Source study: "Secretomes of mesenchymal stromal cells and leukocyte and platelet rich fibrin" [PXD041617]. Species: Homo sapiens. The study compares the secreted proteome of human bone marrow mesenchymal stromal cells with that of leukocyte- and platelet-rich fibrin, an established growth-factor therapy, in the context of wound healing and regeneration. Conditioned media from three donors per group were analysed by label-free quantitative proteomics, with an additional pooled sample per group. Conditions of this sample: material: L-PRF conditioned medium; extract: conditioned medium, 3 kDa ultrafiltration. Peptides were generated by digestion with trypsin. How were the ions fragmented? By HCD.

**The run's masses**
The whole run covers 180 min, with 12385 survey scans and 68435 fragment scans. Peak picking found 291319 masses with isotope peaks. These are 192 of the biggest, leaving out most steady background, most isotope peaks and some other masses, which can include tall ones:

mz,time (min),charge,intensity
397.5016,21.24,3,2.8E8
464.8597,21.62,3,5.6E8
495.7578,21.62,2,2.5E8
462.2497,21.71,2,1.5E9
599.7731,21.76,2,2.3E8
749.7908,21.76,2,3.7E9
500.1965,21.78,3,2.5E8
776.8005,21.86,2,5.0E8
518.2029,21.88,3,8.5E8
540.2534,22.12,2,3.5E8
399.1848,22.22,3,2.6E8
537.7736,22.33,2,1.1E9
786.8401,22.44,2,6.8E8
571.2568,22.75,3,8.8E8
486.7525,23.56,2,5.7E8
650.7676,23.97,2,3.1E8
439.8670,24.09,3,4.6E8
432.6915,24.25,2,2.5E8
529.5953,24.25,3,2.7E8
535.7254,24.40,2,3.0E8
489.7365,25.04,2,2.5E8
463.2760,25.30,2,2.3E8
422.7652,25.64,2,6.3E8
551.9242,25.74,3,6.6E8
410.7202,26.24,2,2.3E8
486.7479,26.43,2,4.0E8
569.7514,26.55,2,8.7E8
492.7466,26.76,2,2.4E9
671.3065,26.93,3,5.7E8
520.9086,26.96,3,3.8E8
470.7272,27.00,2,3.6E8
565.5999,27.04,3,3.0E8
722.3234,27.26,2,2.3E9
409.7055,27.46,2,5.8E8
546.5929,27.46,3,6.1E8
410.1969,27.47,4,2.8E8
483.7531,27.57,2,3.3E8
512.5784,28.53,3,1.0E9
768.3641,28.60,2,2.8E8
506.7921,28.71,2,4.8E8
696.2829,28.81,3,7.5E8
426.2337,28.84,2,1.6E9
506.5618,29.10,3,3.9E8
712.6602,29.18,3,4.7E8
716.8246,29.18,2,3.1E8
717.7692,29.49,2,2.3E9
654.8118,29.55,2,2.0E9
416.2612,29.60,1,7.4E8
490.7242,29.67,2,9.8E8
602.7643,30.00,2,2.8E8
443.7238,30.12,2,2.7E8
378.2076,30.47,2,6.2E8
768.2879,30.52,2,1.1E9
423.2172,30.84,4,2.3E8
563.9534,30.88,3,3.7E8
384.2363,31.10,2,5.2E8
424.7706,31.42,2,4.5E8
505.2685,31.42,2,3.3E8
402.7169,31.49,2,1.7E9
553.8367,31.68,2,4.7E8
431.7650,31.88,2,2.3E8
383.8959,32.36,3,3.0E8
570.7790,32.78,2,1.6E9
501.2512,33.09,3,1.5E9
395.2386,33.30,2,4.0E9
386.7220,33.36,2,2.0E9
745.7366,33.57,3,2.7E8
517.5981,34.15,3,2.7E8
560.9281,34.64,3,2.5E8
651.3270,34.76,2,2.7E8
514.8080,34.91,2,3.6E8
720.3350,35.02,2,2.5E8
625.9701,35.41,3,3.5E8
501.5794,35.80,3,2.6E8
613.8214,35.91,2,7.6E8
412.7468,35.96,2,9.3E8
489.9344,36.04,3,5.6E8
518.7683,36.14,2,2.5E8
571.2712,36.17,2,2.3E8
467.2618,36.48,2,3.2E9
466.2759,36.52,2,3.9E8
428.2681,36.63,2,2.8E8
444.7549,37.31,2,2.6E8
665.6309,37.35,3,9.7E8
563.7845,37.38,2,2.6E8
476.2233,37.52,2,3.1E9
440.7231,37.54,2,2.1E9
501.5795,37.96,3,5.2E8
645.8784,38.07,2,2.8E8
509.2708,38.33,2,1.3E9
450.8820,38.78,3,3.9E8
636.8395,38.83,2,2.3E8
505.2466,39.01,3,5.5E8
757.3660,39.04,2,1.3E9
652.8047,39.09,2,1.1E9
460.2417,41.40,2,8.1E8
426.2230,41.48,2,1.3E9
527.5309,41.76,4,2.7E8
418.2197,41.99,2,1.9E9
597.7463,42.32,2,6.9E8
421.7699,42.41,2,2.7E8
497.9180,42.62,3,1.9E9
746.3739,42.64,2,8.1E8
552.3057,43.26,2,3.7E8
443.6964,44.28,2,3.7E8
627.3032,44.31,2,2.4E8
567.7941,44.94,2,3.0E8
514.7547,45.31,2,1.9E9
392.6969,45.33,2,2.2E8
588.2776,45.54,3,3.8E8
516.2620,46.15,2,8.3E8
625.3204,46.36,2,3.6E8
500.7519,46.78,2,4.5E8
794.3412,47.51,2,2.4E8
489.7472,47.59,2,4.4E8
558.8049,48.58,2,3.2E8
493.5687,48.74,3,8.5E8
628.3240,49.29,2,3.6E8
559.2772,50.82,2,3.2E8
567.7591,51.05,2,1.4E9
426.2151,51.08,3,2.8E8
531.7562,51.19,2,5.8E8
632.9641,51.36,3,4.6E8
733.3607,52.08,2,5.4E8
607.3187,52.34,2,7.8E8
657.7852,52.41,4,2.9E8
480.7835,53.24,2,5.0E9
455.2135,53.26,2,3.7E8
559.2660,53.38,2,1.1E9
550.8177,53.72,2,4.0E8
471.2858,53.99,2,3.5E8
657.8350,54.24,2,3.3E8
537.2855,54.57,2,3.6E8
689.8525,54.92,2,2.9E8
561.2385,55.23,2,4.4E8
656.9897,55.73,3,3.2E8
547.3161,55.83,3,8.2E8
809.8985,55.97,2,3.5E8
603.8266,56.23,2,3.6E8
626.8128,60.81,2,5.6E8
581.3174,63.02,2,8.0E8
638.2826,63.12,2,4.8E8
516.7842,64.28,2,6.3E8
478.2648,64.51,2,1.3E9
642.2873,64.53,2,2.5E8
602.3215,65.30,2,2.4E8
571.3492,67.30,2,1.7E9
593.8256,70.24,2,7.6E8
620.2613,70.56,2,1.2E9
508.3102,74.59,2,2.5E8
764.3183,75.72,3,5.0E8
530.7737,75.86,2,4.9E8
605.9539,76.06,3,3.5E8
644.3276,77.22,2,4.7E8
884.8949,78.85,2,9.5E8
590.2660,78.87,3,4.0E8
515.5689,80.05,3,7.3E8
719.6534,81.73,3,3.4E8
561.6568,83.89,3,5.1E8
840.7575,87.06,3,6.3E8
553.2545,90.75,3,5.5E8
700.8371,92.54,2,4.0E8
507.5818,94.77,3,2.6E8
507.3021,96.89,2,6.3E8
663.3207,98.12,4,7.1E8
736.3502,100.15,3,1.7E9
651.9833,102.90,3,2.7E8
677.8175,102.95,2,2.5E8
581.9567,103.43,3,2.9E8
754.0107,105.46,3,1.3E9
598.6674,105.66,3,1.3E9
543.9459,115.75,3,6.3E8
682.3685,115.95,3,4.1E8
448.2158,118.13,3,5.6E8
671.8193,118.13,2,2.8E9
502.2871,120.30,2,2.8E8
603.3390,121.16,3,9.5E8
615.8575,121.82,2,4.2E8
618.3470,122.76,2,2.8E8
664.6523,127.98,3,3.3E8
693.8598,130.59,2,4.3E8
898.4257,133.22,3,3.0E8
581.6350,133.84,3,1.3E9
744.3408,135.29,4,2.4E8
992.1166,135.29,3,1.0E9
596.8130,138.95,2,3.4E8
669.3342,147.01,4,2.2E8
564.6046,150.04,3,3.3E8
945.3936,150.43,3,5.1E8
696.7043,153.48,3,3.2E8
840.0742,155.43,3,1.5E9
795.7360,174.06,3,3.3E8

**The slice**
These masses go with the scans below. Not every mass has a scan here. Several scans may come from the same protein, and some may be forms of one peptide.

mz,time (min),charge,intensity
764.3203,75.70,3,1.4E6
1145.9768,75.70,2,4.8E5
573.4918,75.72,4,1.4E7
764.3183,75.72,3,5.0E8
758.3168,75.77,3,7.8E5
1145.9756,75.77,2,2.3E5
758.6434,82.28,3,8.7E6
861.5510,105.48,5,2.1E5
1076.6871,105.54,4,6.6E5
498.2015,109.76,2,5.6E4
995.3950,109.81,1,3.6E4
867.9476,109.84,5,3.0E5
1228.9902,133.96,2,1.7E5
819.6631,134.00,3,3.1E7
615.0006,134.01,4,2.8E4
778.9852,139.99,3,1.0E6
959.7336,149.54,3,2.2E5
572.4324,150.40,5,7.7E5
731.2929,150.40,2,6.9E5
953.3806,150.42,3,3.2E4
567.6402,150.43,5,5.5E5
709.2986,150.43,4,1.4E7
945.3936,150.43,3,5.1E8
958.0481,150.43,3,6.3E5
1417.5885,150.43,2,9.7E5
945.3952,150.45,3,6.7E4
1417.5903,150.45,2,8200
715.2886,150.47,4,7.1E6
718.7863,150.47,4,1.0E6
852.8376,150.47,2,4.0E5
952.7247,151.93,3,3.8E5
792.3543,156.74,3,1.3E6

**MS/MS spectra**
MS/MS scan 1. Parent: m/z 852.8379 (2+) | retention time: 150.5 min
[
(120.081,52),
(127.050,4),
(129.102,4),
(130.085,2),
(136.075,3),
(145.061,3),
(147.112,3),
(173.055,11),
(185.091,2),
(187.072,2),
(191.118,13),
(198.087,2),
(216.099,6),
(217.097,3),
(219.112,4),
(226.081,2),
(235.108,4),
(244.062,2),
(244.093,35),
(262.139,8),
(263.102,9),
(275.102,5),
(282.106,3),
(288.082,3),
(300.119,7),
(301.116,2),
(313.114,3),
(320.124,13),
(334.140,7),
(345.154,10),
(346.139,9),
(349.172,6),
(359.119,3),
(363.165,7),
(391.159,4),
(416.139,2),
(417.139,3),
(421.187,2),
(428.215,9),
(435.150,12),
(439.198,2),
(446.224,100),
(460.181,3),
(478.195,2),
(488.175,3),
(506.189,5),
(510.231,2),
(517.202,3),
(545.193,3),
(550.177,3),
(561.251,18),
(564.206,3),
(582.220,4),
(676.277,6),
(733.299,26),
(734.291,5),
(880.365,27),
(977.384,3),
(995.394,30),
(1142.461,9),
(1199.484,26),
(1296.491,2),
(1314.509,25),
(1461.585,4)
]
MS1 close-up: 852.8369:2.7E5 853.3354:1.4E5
Rank 1: GDAFDGFDFGDDPSDK
How sure: 0.99
Source protein: Fibrinogen gamma chain (FGG, P02679)
Peak assignments: 147.112 = y1, 262.139 = y2, 349.172 = y3, 446.224 = y4, 561.251 = y5, 676.277 = y6, 733.299 = y7, 880.365 = y8, 995.394 = y9, 1142.461 = y10, 1199.484 = y11, 1314.509 = y12, 1461.585 = y13, 173.055 = b2, 244.093 = b3, 391.159 = b4, 506.189 = b5, 129.102 = y1-H2O, 130.085 = y1-NH3, 428.215 = y4-H2O, 977.384 = y9-H2O, 1296.491 = y12-H2O, 226.081 = b3-H2O, 488.175 = b5-H2O, 545.193 = b6-H2O, 145.061 = a2, 216.099 = a3, 363.165 = a4, 478.195 = a5, 185.091 = int PS, 187.072 = int DA, 191.118 = int AF-CO, 219.112 = int AF, 235.108 = int FD-CO, 263.102 = int FD, 282.106 = int DPS-H2O, 288.082 = int GDD, 300.119 = int DPS, 320.124 = int FDG, 334.140 = int DAF, 435.150 = int DGFD, 120.081 = immonium F

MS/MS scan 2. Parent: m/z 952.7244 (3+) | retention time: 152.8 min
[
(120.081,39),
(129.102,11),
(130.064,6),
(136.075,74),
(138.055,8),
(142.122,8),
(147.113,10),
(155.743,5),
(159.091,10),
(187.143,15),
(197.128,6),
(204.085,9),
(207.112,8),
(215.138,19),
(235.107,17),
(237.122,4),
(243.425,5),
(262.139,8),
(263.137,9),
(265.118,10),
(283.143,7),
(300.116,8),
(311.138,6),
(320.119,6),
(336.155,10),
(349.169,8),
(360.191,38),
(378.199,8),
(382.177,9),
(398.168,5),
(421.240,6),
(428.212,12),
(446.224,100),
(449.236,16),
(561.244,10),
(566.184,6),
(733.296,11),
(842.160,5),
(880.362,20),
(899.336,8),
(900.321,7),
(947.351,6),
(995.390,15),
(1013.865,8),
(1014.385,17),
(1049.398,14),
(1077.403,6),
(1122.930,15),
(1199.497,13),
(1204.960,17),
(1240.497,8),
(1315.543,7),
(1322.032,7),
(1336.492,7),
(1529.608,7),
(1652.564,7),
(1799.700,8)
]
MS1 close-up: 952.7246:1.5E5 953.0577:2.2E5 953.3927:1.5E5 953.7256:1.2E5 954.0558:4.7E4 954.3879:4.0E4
Against scan 1, this peptide measures about 1151.49 Da heavier. Recurring here: scan 1's y2, y3, y4, y5, y7, y8, y9 and y11.
Rank 1: LTYAYFAGGDAGDAFDGFDFGDDPSDK with a sodium ion in place of a proton (+21.982 Da); the site is not settled
How sure: 0.90
Source protein: Fibrinogen gamma chain (FGG, P02679)
Peak assignments: 147.113 = y1, 262.139 = y2, 349.169 = y3, 446.224 = y4, 561.244 = y5, 733.296 = y7, 880.362 = y8, 995.390 = y9, 1199.497 = y11, 1336.492 = y12, 899.336 = y17^2, 1013.865 = y20^2, 1049.398 = y21^2, 1122.930 = y22^2, 215.138 = b2, 378.199 = b3, 449.236 = b4, 129.102 = y1-H2O, 428.212 = y4-H2O, 1652.564 = y15-NH3, 197.128 = b2-H2O, 360.191 = b3-H2O, 187.143 = a2, 421.240 = a4, 207.112 = int YA-CO, 235.107 = int YA, 237.122 = int TY-CO, 265.118 = int TY, 283.143 = int YF-CO, 300.116 = int DPS, 311.138 = int YF, 336.155 = int TYA, 382.177 = int AYF, 398.168 = int YAY, 120.081 = immonium F, 136.075 = immonium Y

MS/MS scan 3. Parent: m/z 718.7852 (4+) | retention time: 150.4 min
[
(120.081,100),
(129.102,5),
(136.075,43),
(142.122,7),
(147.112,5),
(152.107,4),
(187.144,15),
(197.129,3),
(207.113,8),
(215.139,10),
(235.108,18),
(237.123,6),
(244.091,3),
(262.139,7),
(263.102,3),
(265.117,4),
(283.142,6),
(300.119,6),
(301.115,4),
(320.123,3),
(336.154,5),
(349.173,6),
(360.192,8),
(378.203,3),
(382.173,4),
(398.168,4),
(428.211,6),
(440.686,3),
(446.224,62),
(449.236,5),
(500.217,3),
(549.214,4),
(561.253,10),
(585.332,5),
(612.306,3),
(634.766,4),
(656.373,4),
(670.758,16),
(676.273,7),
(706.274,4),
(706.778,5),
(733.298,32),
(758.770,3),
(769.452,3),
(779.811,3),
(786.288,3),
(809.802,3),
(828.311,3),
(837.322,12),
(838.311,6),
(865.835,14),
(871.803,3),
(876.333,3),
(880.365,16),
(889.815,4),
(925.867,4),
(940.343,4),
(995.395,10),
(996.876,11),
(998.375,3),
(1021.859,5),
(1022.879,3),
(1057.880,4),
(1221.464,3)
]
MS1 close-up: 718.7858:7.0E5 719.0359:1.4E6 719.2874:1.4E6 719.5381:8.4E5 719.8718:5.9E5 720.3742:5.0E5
Against scan 2, the neutral mass is about 15.96 Da heavier. Recurring here: scan 2's y1, y2, y3, y4, y5, y7, y8 and y9. Moved by the same mass, divided by the ion's charge: scan 2's y20^2 to 1021.859.
Rank 1: LTYAYFAGGDAGDAFDGFDFGDDPSDK, carrying a calcium ion in place of two protons (+37.947 Da) at an undetermined site
How sure: 0.90
Source protein: Fibrinogen gamma chain (FGG, P02679)
Peak assignments: 147.112 = y1, 262.139 = y2, 349.173 = y3, 446.224 = y4, 561.253 = y5, 676.273 = y6, 733.298 = y7, 880.365 = y8, 440.686 = y8^2, 995.395 = y9, 871.803 = y16^2, 1021.859 = y20^2, 215.139 = b2, 378.203 = b3, 449.236 = b4, 612.306 = b5, 129.102 = y1-H2O, 428.211 = y4-H2O, 197.129 = b2-H2O, 360.192 = b3-H2O, 187.144 = a2, 207.113 = int YA-CO, 235.108 = int YA, 237.123 = int TY-CO, 244.091 = int GDA, 263.102 = int FD, 265.117 = int TY, 300.119 = int DPS, 301.115 = int AGGD, 320.123 = int FDG, 336.154 = int TYA, 382.173 = int AYF, 398.168 = int YAY, 120.081 = immonium F, 136.075 = immonium Y

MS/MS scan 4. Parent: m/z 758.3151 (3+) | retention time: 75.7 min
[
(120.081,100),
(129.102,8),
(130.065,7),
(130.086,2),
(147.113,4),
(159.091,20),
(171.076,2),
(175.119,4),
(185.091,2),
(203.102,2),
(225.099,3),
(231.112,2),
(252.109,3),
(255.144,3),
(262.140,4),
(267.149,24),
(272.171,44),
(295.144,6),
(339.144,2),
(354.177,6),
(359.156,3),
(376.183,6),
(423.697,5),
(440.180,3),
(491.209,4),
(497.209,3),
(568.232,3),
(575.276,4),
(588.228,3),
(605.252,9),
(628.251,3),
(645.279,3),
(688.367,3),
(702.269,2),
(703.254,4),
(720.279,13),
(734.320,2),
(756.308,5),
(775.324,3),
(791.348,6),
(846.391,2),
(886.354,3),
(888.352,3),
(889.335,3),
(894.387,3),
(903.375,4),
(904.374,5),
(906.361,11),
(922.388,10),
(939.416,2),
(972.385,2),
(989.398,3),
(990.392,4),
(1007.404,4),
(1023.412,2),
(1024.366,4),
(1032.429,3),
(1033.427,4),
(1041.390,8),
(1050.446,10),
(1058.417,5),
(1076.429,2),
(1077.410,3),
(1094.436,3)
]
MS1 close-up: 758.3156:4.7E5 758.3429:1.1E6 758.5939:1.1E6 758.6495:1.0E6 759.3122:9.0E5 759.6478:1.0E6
Rank 1: FFTSHNGMQFS[Dehydrated]TWDNDNDK
How sure: 0.65
Competing matches: FFTSHNGMQFST[Dehydrated]WDNDNDK - 0.20
Localization is not certain.
Source protein: Fibrinogen gamma chain (FGG, P02679)
Peak assignments for the first candidate: 147.113 = y1, 262.140 = y2, 376.183 = y3, 491.209 = y4, 605.252 = y5, 720.279 = y6, 906.361 = y7, 1007.404 = y8, 1076.429 = y9, 295.144 = b2, 734.320 = b6, 791.348 = b7, 922.388 = b8, 1050.446 = b9, 129.102 = y1-H2O, 130.086 = y1-NH3, 359.156 = y3-NH3, 588.228 = y5-NH3, 702.269 = y6-H2O, 703.254 = y6-NH3, 888.352 = y7-H2O, 889.335 = y7-NH3, 989.398 = y8-H2O, 1058.417 = y9-H2O, 904.374 = b8-H2O, 1032.429 = b9-H2O, 1033.427 = b9-NH3, 267.149 = a2, 894.387 = a8, 171.076 = int S[Dehydrated]T, 225.099 = int SH, 252.109 = int HN, 339.144 = int SHN, 120.081 = immonium F, 159.091 = immonium W

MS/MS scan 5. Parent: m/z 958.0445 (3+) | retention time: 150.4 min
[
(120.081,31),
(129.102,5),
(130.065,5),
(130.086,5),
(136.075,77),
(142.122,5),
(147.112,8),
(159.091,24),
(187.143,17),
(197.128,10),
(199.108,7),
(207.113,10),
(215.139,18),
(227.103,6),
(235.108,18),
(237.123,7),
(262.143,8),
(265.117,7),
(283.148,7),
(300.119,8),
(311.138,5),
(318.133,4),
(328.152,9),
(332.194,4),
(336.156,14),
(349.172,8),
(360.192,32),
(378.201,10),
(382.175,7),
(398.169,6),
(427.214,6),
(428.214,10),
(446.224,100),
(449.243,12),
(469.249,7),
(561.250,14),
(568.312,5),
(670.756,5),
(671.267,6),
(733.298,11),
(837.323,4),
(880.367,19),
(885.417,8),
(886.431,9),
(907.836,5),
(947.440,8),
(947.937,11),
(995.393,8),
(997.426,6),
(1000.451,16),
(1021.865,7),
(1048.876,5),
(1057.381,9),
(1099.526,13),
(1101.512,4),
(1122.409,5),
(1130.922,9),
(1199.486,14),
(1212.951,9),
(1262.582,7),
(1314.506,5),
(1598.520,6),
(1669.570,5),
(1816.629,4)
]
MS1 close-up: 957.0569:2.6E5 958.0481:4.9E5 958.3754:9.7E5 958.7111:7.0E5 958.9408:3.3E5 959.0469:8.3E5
The same neutral mass as scan 3, at another charge and at about the same time. Recurring here: that scan's y2, y3, y4, y5, y7, y8, y9 and y20^2.
Rank 1: LTYAYFAGGDAGDAFDGFDFGDDPSDK, carrying a calcium ion in place of two protons (+37.947 Da) at an undetermined site
How sure: 0.90
Source protein: Fibrinogen gamma chain (FGG, P02679)
Peak assignments: 147.112 = y1, 262.143 = y2, 349.172 = y3, 446.224 = y4, 561.250 = y5, 733.298 = y7, 880.367 = y8, 995.393 = y9, 1199.486 = y11, 1314.506 = y12, 1021.865 = y20^2, 1057.381 = y21^2, 1130.922 = y22^2, 215.139 = b2, 378.201 = b3, 449.243 = b4, 129.102 = y1-H2O, 130.086 = y1-NH3, 428.214 = y4-H2O, 1048.876 = y21-NH3^2, 1122.409 = y22-NH3^2, 197.128 = b2-H2O, 360.192 = b3-H2O, 187.143 = a2, 207.113 = int YA-CO, 235.108 = int YA, 237.123 = int TY-CO, 265.117 = int TY, 300.119 = int DPS, 311.138 = int YF, 336.156 = int TYA, 382.175 = int AYF, 398.169 = int YAY, 120.081 = immonium F, 136.075 = immonium Y

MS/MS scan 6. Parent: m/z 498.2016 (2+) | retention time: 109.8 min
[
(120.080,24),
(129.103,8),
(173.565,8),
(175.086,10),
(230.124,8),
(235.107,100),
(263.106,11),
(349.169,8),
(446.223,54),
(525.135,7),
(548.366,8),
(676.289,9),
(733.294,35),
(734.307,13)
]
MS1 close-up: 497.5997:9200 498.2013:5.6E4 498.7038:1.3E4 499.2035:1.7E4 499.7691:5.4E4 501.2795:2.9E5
Against scan 1, the neutral mass is about 709.27 Da lighter. The peaks in common include that scan's y3, y4, y6 and y7.
Rank 1: DFGDDPSDK
How sure: 0.98
Source protein: Fibrinogen gamma chain (FGG, P02679)
Peak assignments: 349.169 = y3, 446.223 = y4, 676.289 = y6, 733.294 = y7, 263.106 = b2, 129.103 = y1-H2O, 235.107 = a2, 120.080 = immonium F

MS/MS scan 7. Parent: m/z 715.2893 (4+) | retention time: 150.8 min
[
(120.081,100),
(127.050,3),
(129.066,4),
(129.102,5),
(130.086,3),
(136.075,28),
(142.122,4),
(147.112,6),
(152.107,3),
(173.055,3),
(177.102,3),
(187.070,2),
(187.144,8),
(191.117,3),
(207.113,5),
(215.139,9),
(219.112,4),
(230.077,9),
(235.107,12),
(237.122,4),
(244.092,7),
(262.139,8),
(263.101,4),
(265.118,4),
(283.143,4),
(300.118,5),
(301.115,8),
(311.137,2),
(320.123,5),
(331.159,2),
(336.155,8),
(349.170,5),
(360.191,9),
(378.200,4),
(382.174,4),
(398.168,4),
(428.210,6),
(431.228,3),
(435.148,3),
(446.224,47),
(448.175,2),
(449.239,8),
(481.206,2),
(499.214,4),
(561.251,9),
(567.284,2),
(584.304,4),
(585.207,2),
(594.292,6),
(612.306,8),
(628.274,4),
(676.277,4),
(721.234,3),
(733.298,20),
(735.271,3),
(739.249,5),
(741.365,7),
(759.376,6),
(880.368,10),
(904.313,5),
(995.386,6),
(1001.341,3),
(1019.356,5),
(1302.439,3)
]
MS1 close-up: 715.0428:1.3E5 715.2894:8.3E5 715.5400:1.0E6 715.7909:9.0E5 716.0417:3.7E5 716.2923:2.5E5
Relative to scan 2, this peptide measures about 1.98 Da heavier. Recurring here: that scan's b4, y1, y2, y3, y4, y5, y7 and y8.
Rank 1: LTYAYFAGGDAGDAFDGFDFGDDPSDK with an aluminium ion in place of three protons (+23.958 Da); the site is not settled
How sure: 0.90
Source protein: Fibrinogen gamma chain (FGG, P02679)
Peak assignments: 147.112 = y1, 262.139 = y2, 349.170 = y3, 446.224 = y4, 561.251 = y5, 676.277 = y6, 733.298 = y7, 880.368 = y8, 1019.356 = y9, 215.139 = b2, 378.200 = b3, 449.239 = b4, 612.306 = b5, 759.376 = b6, 129.102 = y1-H2O, 130.086 = y1-NH3, 331.159 = y3-H2O, 428.210 = y4-H2O, 1001.341 = y9-H2O, 360.191 = b3-H2O, 431.228 = b4-H2O, 594.292 = b5-H2O, 741.365 = b6-H2O, 187.144 = a2, 584.304 = a5, 129.066 = int AG, 173.055 = int GD, 187.070 = int DA, 191.117 = int FA-CO, 207.113 = int YA-CO, 219.112 = int FA, 230.077 = int GGD, 235.107 = int YA, 237.122 = int TY-CO, 244.092 = int GDA, 263.101 = int FD, 265.118 = int TY, 283.143 = int YF-CO, 300.118 = int DPS, 301.115 = int AGGD, 311.137 = int YF, 320.123 = int FDG, 336.155 = int TYA, 382.174 = int AYF, 398.168 = int YAY, 435.148 = int FGDD, 120.081 = immonium F, 136.075 = immonium Y

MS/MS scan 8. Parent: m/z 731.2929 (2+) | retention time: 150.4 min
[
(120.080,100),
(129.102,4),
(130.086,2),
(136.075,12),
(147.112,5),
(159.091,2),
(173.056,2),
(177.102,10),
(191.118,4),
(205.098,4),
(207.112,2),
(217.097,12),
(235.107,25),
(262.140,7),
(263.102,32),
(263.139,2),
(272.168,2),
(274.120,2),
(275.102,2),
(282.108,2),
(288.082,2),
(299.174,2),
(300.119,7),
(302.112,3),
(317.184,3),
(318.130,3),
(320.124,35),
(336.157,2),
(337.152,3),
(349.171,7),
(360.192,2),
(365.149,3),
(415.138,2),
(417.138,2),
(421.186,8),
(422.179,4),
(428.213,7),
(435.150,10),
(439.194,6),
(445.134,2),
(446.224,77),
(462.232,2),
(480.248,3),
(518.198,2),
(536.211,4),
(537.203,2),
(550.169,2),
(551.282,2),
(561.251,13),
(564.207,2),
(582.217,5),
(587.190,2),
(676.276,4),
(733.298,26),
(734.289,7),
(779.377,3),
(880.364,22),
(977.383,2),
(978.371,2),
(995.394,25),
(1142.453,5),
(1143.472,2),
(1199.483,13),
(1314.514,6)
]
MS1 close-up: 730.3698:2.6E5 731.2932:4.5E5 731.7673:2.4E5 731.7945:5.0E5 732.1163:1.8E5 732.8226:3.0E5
Compared with scan 1, the neutral mass is about 243.09 Da lighter. Shared peaks include scan 1's y5, y6, y7, y8, y9, y10, y11 and y12. Moved by the same mass: scan 1's b5 to 263.102 (b2 here).
Rank 1: FDGFDFGDDPSDK
How sure: 0.99
Source protein: Fibrinogen gamma chain (FGG, P02679)
Peak assignments: 147.112 = y1, 262.140 = y2, 349.171 = y3, 446.224 = y4, 561.251 = y5, 676.276 = y6, 733.298 = y7, 880.364 = y8, 995.394 = y9, 1142.453 = y10, 1199.483 = y11, 1314.514 = y12, 263.102 = b2, 320.124 = b3, 582.217 = b5, 129.102 = y1-H2O, 130.086 = y1-NH3, 428.213 = y4-H2O, 977.383 = y9-H2O, 978.371 = y9-NH3, 302.112 = b3-H2O, 564.207 = b5-H2O, 235.107 = a2, 173.056 = int DG, 177.102 = int GF-CO, 205.098 = int GF, 282.108 = int DPS-H2O, 288.082 = int GDD, 300.119 = int DPS, 435.150 = int DGFD, 120.080 = immonium F

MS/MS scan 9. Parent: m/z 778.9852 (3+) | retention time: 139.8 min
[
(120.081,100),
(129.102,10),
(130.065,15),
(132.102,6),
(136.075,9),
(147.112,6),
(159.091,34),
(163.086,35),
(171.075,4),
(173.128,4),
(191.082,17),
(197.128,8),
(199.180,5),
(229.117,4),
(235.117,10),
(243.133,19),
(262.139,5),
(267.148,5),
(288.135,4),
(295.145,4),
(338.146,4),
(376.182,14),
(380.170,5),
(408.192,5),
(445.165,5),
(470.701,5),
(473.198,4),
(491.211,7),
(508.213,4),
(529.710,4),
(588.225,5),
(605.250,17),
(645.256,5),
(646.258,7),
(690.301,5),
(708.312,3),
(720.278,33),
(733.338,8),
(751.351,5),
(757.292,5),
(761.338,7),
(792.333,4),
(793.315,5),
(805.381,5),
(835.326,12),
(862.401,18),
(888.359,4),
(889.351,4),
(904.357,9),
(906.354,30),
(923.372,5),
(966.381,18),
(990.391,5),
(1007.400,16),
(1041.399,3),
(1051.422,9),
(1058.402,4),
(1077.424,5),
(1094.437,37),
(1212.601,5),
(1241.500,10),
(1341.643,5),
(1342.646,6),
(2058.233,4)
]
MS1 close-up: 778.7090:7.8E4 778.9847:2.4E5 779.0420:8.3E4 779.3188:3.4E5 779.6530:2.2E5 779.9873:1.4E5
Rank 1: FFT[Formyl]SH[Oxidation]NGMQFSTWDNDNDK
How sure: 0.50
Competing matches: FFTS[Formyl]HNGM[Oxidation]QFSTWDNDNDK - 0.25; FFT[Formyl]SHNGM[Oxidation]QFSTWDNDNDK - 0.15
Localization is not certain.
Source protein: Fibrinogen gamma chain (FGG, P02679)
Peak assignments for the first candidate: 147.112 = y1, 262.139 = y2, 376.182 = y3, 491.211 = y4, 605.250 = y5, 720.278 = y6, 906.354 = y7, 1007.400 = y8, 295.145 = b2, 835.326 = b7, 966.381 = b8, 1094.437 = b9, 1241.500 = b10, 129.102 = y1-H2O, 473.198 = y4-H2O, 588.225 = y5-NH3, 888.359 = y7-H2O, 445.165 = y7-NH3^2, 990.391 = y8-NH3, 904.357 = y15-NH3^2, 646.258 = b5-H2O, 1077.424 = b9-NH3, 267.148 = a2, 288.135 = int TW, 120.081 = immonium F, 159.091 = immonium W

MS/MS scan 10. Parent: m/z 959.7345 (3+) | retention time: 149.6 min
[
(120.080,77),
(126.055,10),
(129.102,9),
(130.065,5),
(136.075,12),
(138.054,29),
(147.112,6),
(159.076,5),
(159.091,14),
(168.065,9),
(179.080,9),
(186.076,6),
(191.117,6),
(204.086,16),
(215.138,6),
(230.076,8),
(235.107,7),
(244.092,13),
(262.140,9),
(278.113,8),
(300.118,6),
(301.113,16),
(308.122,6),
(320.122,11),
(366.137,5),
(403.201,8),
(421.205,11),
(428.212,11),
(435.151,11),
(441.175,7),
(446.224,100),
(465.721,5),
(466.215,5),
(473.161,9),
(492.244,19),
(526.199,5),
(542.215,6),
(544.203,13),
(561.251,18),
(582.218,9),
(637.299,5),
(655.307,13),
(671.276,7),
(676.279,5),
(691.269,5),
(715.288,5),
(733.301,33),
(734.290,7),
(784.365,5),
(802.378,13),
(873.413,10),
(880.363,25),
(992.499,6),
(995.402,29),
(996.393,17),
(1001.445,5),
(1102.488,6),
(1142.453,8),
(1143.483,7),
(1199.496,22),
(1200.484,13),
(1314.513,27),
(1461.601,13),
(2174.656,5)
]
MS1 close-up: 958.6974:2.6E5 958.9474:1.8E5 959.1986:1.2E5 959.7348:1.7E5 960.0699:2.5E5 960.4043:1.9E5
Relative to scan 3, the neutral mass is about 5.07 Da heavier. Shared peaks include scan 3's y1, y2, y4, y5, y6, y7, y8 and y9.
Rank 1: [Carbamyl]-LTYAYFAGGDAGDAFDGFDFGDDPSDK
How sure: 0.60
Source protein: Fibrinogen gamma chain (FGG, P02679), if the peptide is right
Peak assignments: 147.112 = y1, 262.140 = y2, 446.224 = y4, 561.251 = y5, 676.279 = y6, 733.301 = y7, 880.363 = y8, 995.402 = y9, 1142.453 = y10, 1199.496 = y11, 1314.513 = y12, 1461.601 = y13, 421.205 = b3, 492.244 = b4, 655.307 = b5, 802.378 = b6, 873.413 = b7, 1102.488 = b10, 428.212 = y4-H2O, 715.288 = y7-H2O, 403.201 = b3-H2O, 637.299 = b5-H2O, 784.365 = b6-H2O, 129.102 = a1, 230.076 = int GGD, 235.107 = int YA, 244.092 = int GDA, 300.118 = int DPS, 301.113 = int AGGD, 320.122 = int FDG, 435.151 = int DGFD, 120.080 = immonium F, 136.075 = immonium Y

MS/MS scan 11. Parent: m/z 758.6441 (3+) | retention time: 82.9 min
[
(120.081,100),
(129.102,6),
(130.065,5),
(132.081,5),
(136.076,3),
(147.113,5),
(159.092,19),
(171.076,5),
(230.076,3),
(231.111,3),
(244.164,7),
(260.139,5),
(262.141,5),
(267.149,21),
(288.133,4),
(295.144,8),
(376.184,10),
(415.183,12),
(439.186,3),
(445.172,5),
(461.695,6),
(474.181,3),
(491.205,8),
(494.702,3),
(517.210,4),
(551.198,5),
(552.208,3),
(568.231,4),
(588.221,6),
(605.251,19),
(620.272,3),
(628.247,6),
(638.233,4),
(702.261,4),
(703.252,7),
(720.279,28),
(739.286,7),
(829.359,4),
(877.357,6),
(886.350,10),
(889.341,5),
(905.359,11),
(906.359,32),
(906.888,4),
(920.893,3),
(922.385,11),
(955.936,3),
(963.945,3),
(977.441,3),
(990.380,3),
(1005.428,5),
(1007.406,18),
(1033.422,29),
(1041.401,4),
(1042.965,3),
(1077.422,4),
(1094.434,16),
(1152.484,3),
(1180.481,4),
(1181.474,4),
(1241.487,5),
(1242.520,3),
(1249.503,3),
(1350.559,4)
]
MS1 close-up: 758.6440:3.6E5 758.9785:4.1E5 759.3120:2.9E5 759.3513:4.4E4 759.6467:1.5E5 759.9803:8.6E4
Rank 1: FFTSHNGMQ[Ammonia-loss]FSTWDNDNDK
How sure: 0.70
Competing matches: FFTSHN[Ammonia-loss]GMQFSTWDNDNDK - 0.05
Localization is not certain.
Source protein: Fibrinogen gamma chain (FGG, P02679), if the peptide is right
Peak assignments for the first candidate: 147.113 = y1, 262.141 = y2, 376.184 = y3, 491.205 = y4, 605.251 = y5, 720.279 = y6, 906.359 = y7, 1007.406 = y8, 1094.434 = y9, 1241.487 = y10, 990.380 = y17^2, 295.144 = b2, 620.272 = b5, 922.385 = b8, 461.695 = b8^2, 1033.422 = b9, 517.210 = b9^2, 1180.481 = b10, 129.102 = y1-H2O, 474.181 = y4-NH3, 588.221 = y5-NH3, 702.261 = y6-H2O, 703.252 = y6-NH3, 889.341 = y7-NH3, 445.172 = y7-NH3^2, 1077.422 = y9-NH3, 905.359 = b8-NH3, 1249.503 = b11-H2O, 1350.559 = b12-H2O, 267.149 = a2, 1005.428 = a9, 1152.484 = a10, 230.076 = int DN, 260.139 = int TW-CO, 288.133 = int TW, 120.081 = immonium F, 159.092 = immonium W, 1181.474 = b10+i

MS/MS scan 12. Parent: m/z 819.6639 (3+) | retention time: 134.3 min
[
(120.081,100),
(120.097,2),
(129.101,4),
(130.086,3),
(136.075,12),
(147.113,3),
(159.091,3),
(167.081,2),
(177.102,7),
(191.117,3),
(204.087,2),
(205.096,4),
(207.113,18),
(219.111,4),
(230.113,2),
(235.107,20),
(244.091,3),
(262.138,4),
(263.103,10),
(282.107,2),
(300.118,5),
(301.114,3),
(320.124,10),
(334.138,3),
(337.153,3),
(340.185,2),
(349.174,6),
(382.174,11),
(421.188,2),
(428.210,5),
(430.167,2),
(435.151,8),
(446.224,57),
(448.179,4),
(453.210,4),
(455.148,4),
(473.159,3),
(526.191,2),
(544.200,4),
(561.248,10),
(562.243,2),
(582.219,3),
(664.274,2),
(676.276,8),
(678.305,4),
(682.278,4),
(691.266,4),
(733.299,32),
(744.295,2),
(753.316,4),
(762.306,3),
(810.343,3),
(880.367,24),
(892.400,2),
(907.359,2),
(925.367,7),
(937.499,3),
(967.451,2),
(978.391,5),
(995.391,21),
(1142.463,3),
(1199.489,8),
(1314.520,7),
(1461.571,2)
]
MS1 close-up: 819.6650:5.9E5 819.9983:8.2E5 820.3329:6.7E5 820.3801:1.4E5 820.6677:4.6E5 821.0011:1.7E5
Compared with scan 1, this peptide measures about 752.31 Da heavier. Shared peaks include that scan's y6, y7, y8, y9, y10, y11, y12 and y13. Moved by the same mass: that scan's b2 to 925.367 (b10 here).
Rank 1: AYFAGGDAGDAFDGFDFGDDPSDK
How sure: 0.99
Source protein: Fibrinogen gamma chain (FGG, P02679)
Peak assignments: 147.113 = y1, 262.138 = y2, 349.174 = y3, 446.224 = y4, 561.248 = y5, 676.276 = y6, 733.299 = y7, 880.367 = y8, 995.391 = y9, 1142.463 = y10, 1199.489 = y11, 1314.520 = y12, 1461.571 = y13, 235.107 = b2, 382.174 = b3, 453.210 = b4, 682.278 = b7, 753.316 = b8, 810.343 = b9, 925.367 = b10, 129.101 = y1-H2O, 130.086 = y1-NH3, 428.210 = y4-H2O, 664.274 = b7-H2O, 907.359 = b10-H2O, 978.391 = b11-H2O, 207.113 = a2, 177.102 = int GF-CO, 191.117 = int FA-CO, 205.096 = int GF, 219.111 = int FA, 244.091 = int GDA, 263.103 = int FD, 282.107 = int DPS-H2O, 300.118 = int DPS, 301.114 = int AGGD, 320.124 = int FDG, 334.138 = int DAF, 435.151 = int DGFD, 120.081 = immonium F, 136.075 = immonium Y

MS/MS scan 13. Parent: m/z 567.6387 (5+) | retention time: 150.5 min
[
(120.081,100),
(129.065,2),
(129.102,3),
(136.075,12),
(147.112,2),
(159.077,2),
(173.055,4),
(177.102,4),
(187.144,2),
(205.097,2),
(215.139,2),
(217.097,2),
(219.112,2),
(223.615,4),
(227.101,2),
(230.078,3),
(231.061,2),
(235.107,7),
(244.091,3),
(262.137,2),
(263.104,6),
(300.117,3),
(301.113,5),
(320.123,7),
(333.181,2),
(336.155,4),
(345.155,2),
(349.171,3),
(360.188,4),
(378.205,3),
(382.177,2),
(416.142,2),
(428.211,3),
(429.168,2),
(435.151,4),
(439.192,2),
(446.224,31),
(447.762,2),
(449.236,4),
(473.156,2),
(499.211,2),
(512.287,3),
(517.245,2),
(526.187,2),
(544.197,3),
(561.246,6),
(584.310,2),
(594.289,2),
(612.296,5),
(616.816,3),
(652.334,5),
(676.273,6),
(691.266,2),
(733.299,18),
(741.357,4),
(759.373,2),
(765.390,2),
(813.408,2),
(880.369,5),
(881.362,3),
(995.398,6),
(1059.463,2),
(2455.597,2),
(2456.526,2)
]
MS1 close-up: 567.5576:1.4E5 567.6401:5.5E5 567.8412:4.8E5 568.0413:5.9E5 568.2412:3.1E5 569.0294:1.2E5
Relative to scan 2, the neutral mass is about 21.99 Da lighter. Recurring here: that scan's y1, y2, y3, y4, y5, y7, y8 and y9.
Rank 1: LTYAYFAGGDAGDAFDGFDFGDDPSDK
How sure: 0.99
Source protein: Fibrinogen gamma chain (FGG, P02679)
Peak assignments: 147.112 = y1, 262.137 = y2, 349.171 = y3, 446.224 = y4, 223.615 = y4^2, 561.246 = y5, 676.273 = y6, 733.299 = y7, 880.369 = y8, 995.398 = y9, 215.139 = b2, 378.205 = b3, 449.236 = b4, 612.296 = b5, 759.373 = b6, 1059.463 = b10, 129.102 = y1-H2O, 428.211 = y4-H2O, 360.188 = b3-H2O, 594.289 = b5-H2O, 741.357 = b6-H2O, 187.144 = a2, 584.310 = a5, 129.065 = int AG, 173.055 = int GD, 177.102 = int GF-CO, 205.097 = int GF, 219.112 = int FA, 230.078 = int GGD, 231.061 = int DD, 235.107 = int YA, 244.091 = int GDA, 263.104 = int FD, 300.117 = int DPS, 301.113 = int AGGD, 320.123 = int FDG, 336.155 = int TYA, 382.177 = int AYF, 435.151 = int DGFD, 120.081 = immonium F, 136.075 = immonium Y

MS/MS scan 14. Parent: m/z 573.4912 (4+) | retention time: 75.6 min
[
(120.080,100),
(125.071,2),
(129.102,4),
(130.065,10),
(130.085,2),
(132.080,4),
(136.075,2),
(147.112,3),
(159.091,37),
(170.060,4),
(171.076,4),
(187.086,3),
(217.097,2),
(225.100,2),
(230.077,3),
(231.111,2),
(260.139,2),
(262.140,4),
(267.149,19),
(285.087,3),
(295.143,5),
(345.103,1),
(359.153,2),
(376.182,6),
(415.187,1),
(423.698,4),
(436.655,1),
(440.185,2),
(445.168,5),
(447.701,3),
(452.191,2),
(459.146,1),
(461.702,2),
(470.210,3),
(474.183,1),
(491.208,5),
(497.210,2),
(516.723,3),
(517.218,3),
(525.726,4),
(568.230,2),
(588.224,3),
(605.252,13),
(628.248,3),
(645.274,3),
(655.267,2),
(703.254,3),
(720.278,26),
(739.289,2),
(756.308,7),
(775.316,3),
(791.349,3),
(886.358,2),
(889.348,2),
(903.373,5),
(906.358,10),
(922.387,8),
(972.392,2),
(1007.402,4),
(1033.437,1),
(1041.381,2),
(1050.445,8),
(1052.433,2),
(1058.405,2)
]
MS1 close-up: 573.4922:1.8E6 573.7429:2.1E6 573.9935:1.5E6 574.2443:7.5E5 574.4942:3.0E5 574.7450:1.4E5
Rank 1: FFTSHNGMQFSTWDNDNDK
How sure: 0.99
Source protein: Fibrinogen gamma chain (FGG, P02679)
Peak assignments: 147.112 = y1, 262.140 = y2, 376.182 = y3, 491.208 = y4, 605.252 = y5, 720.278 = y6, 906.358 = y7, 1007.402 = y8, 295.143 = b2, 791.349 = b7, 922.387 = b8, 461.702 = b8^2, 1050.445 = b9, 525.726 = b9^2, 129.102 = y1-H2O, 130.085 = y1-NH3, 359.153 = y3-NH3, 474.183 = y4-NH3, 588.224 = y5-NH3, 703.254 = y6-NH3, 445.168 = y7-NH3^2, 516.723 = b9-H2O^2, 517.218 = b9-NH3^2, 267.149 = a2, 225.100 = int SH, 230.077 = int DN, 345.103 = int DND, 440.185 = int TSHN, 459.146 = int DNDN, 120.080 = immonium F, 159.091 = immonium W

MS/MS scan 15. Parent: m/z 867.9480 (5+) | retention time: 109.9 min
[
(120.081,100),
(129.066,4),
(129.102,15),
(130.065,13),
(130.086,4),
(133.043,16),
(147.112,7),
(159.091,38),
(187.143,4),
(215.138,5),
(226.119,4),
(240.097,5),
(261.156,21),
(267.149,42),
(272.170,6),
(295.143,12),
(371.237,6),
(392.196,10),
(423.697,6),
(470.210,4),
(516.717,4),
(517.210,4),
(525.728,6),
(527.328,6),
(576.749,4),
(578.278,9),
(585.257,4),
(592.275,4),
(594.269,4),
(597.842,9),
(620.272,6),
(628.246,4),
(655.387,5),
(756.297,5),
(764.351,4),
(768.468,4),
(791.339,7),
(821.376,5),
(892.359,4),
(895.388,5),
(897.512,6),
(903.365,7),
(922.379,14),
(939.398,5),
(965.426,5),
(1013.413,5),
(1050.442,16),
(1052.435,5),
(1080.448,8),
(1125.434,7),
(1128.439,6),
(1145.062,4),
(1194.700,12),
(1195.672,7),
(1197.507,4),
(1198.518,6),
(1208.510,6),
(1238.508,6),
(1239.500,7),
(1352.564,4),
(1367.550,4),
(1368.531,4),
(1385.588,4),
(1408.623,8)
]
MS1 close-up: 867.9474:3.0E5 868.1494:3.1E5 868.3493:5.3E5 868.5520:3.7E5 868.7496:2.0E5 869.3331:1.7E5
Rank 1: FFTSHNGMQFSTWDNDNDKFEGNC[Carbamidomethyl]AEQDGSGW[Dioxidation]W[Oxidation]MNK
How sure: 0.35
Source protein: Fibrinogen gamma chain (FGG, P02679), if the peptide is right
Peak assignments: 147.112 = y1, 261.156 = y2, 392.196 = y3, 594.269 = y4, 1013.413 = y8, 1128.439 = y9, 295.143 = b2, 791.339 = b7, 922.379 = b8, 1050.442 = b9, 525.728 = b9^2, 1197.507 = b10, 1385.588 = b12, 129.102 = y1-H2O, 130.086 = y1-NH3, 516.717 = b9-H2O^2, 517.210 = b9-NH3^2, 892.359 = b15-NH3^2, 267.149 = a2, 120.081 = immonium F, 133.043 = immonium C(cam), 159.091 = immonium W

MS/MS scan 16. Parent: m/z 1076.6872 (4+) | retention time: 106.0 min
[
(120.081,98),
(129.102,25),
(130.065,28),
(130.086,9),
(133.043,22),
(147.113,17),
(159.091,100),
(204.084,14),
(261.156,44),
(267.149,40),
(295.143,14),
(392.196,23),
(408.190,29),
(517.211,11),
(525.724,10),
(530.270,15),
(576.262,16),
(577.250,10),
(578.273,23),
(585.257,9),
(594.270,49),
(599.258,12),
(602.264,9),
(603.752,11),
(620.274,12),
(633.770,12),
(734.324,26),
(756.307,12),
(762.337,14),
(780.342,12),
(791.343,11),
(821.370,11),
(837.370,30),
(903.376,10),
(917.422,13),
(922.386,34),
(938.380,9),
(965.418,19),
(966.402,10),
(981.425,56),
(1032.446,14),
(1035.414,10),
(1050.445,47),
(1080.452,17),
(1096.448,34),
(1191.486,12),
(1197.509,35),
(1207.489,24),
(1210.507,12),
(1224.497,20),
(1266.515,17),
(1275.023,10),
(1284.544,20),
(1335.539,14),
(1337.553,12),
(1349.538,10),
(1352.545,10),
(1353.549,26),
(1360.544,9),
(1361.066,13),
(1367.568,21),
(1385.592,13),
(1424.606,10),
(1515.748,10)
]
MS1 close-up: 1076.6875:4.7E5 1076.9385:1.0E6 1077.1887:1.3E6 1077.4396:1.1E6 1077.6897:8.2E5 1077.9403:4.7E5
Compared with scan 14, this peptide measures about 2012.78 Da heavier. The peaks in common include that scan's b2, b7, b8, b9, b9^2 and y1.
Rank 1: FFTSHNGMQFSTWDNDNDKFEGNC[Carbamidomethyl]AEQDGSGWWM[Oxidation]NK
How sure: 0.95
Source protein: Fibrinogen gamma chain (FGG, P02679)
Peak assignments: 147.113 = y1, 261.156 = y2, 408.190 = y3, 594.270 = y4, 780.342 = y5, 837.370 = y6, 981.425 = y8, 1096.448 = y9, 1224.497 = y10, 1353.549 = y11, 1080.452 = y18^2, 295.143 = b2, 620.274 = b5, 734.324 = b6, 791.343 = b7, 922.386 = b8, 1050.445 = b9, 525.724 = b9^2, 1197.509 = b10, 599.258 = b10^2, 1284.544 = b11, 1385.592 = b12, 1210.507 = b20^2, 1275.023 = b21^2, 1360.544 = b23^2, 129.102 = y1-H2O, 130.086 = y1-NH3, 530.270 = y4-CH4SO, 576.262 = y4-H2O, 577.250 = y4-NH3, 917.422 = y8-CH4SO, 1032.446 = y9-CH4SO, 1207.489 = y10-NH3, 603.752 = y10-H2O^2, 1335.539 = y11-H2O, 602.264 = b5-H2O, 517.211 = b9-NH3^2, 633.770 = b11-H2O^2, 1367.568 = b12-H2O, 267.149 = a2, 120.081 = immonium F, 133.043 = immonium C(cam), 159.091 = immonium W

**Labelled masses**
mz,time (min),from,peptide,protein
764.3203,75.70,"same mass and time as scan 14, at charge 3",FFTSHNGMQFSTWDNDNDK,FGG
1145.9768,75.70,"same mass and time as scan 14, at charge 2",FFTSHNGMQFSTWDNDNDK,FGG
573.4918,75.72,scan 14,FFTSHNGMQFSTWDNDNDK,FGG
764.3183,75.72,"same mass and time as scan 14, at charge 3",FFTSHNGMQFSTWDNDNDK,FGG
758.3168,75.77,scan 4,FFTSHNGMQFS[Dehydrated]TWDNDNDK (site uncertain),FGG
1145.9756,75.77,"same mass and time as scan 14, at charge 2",FFTSHNGMQFSTWDNDNDK,FGG
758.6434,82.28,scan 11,FFTSHNGMQ[Ammonia-loss]FSTWDNDNDK (uncertain),"FGG, if the peptide is right"
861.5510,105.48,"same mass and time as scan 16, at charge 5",FFTSHNGMQFSTWDNDNDKFEGNC[Carbamidomethyl]AEQDGSGWWM[Oxidation]NK,FGG
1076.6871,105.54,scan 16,FFTSHNGMQFSTWDNDNDKFEGNC[Carbamidomethyl]AEQDGSGWWM[Oxidation]NK,FGG
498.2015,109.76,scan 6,DFGDDPSDK,FGG
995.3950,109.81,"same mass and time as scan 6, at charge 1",DFGDDPSDK,FGG
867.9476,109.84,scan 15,FFTSHNGMQFSTWDNDNDKFEGNC[Carbamidomethyl]AEQDGSGW[Dioxidation]W[Oxidation]MNK (only a guess),"FGG, if the peptide is right"
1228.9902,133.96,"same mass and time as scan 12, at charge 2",AYFAGGDAGDAFDGFDFGDDPSDK,FGG
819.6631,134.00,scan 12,AYFAGGDAGDAFDGFDFGDDPSDK,FGG
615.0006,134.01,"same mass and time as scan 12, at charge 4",AYFAGGDAGDAFDGFDFGDDPSDK,FGG
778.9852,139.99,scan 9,FFT[Formyl]SH[Oxidation]NGMQFSTWDNDNDK (site uncertain),FGG
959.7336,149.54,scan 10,[Carbamyl]-LTYAYFAGGDAGDAFDGFDFGDDPSDK (uncertain),"FGG, if the peptide is right"
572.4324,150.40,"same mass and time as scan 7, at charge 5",LTYAYFAGGDAGDAFDGFDFGDDPSDK with an aluminium ion in place of three protons (+23.958 Da) (unlocalised),FGG
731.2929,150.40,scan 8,FDGFDFGDDPSDK,FGG
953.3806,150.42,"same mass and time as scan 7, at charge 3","LTYAYFAGGDAGDAFDGFDFGDDPSDK plus an aluminium ion in place of three protons (+23.958 Da), site not determined",FGG
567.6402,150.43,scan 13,LTYAYFAGGDAGDAFDGFDFGDDPSDK,FGG
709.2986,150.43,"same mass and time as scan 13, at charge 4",LTYAYFAGGDAGDAFDGFDFGDDPSDK,FGG
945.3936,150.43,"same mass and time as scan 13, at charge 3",LTYAYFAGGDAGDAFDGFDFGDDPSDK,FGG
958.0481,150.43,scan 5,LTYAYFAGGDAGDAFDGFDFGDDPSDK + a calcium ion in place of two protons (+37.947 Da) (site open),FGG
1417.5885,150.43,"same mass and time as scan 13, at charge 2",LTYAYFAGGDAGDAFDGFDFGDDPSDK,FGG
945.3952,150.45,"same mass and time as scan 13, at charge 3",LTYAYFAGGDAGDAFDGFDFGDDPSDK,FGG
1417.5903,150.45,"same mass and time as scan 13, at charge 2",LTYAYFAGGDAGDAFDGFDFGDDPSDK,FGG
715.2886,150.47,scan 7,LTYAYFAGGDAGDAFDGFDFGDDPSDK with an aluminium ion in place of three protons (+23.958 Da) (unlocalised),FGG
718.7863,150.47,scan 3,"LTYAYFAGGDAGDAFDGFDFGDDPSDK, carrying a calcium ion in place of two protons (+37.947 Da) at an undetermined site",FGG
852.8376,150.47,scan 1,GDAFDGFDFGDDPSDK,FGG
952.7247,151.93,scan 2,"LTYAYFAGGDAGDAFDGFDFGDDPSDK plus a sodium ion in place of a proton (+21.982 Da), site not determined",FGG
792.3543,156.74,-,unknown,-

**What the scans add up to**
- Scans 1, 2, 3, 4, 5, 6, 7, 8, 9, 12, 13, 14 and 16: 7 peptides of Fibrinogen gamma chain (FGG, P02679). These scans cover residues 302-364 of its 453 residues. Scans 10, 11 and 15 may belong here too.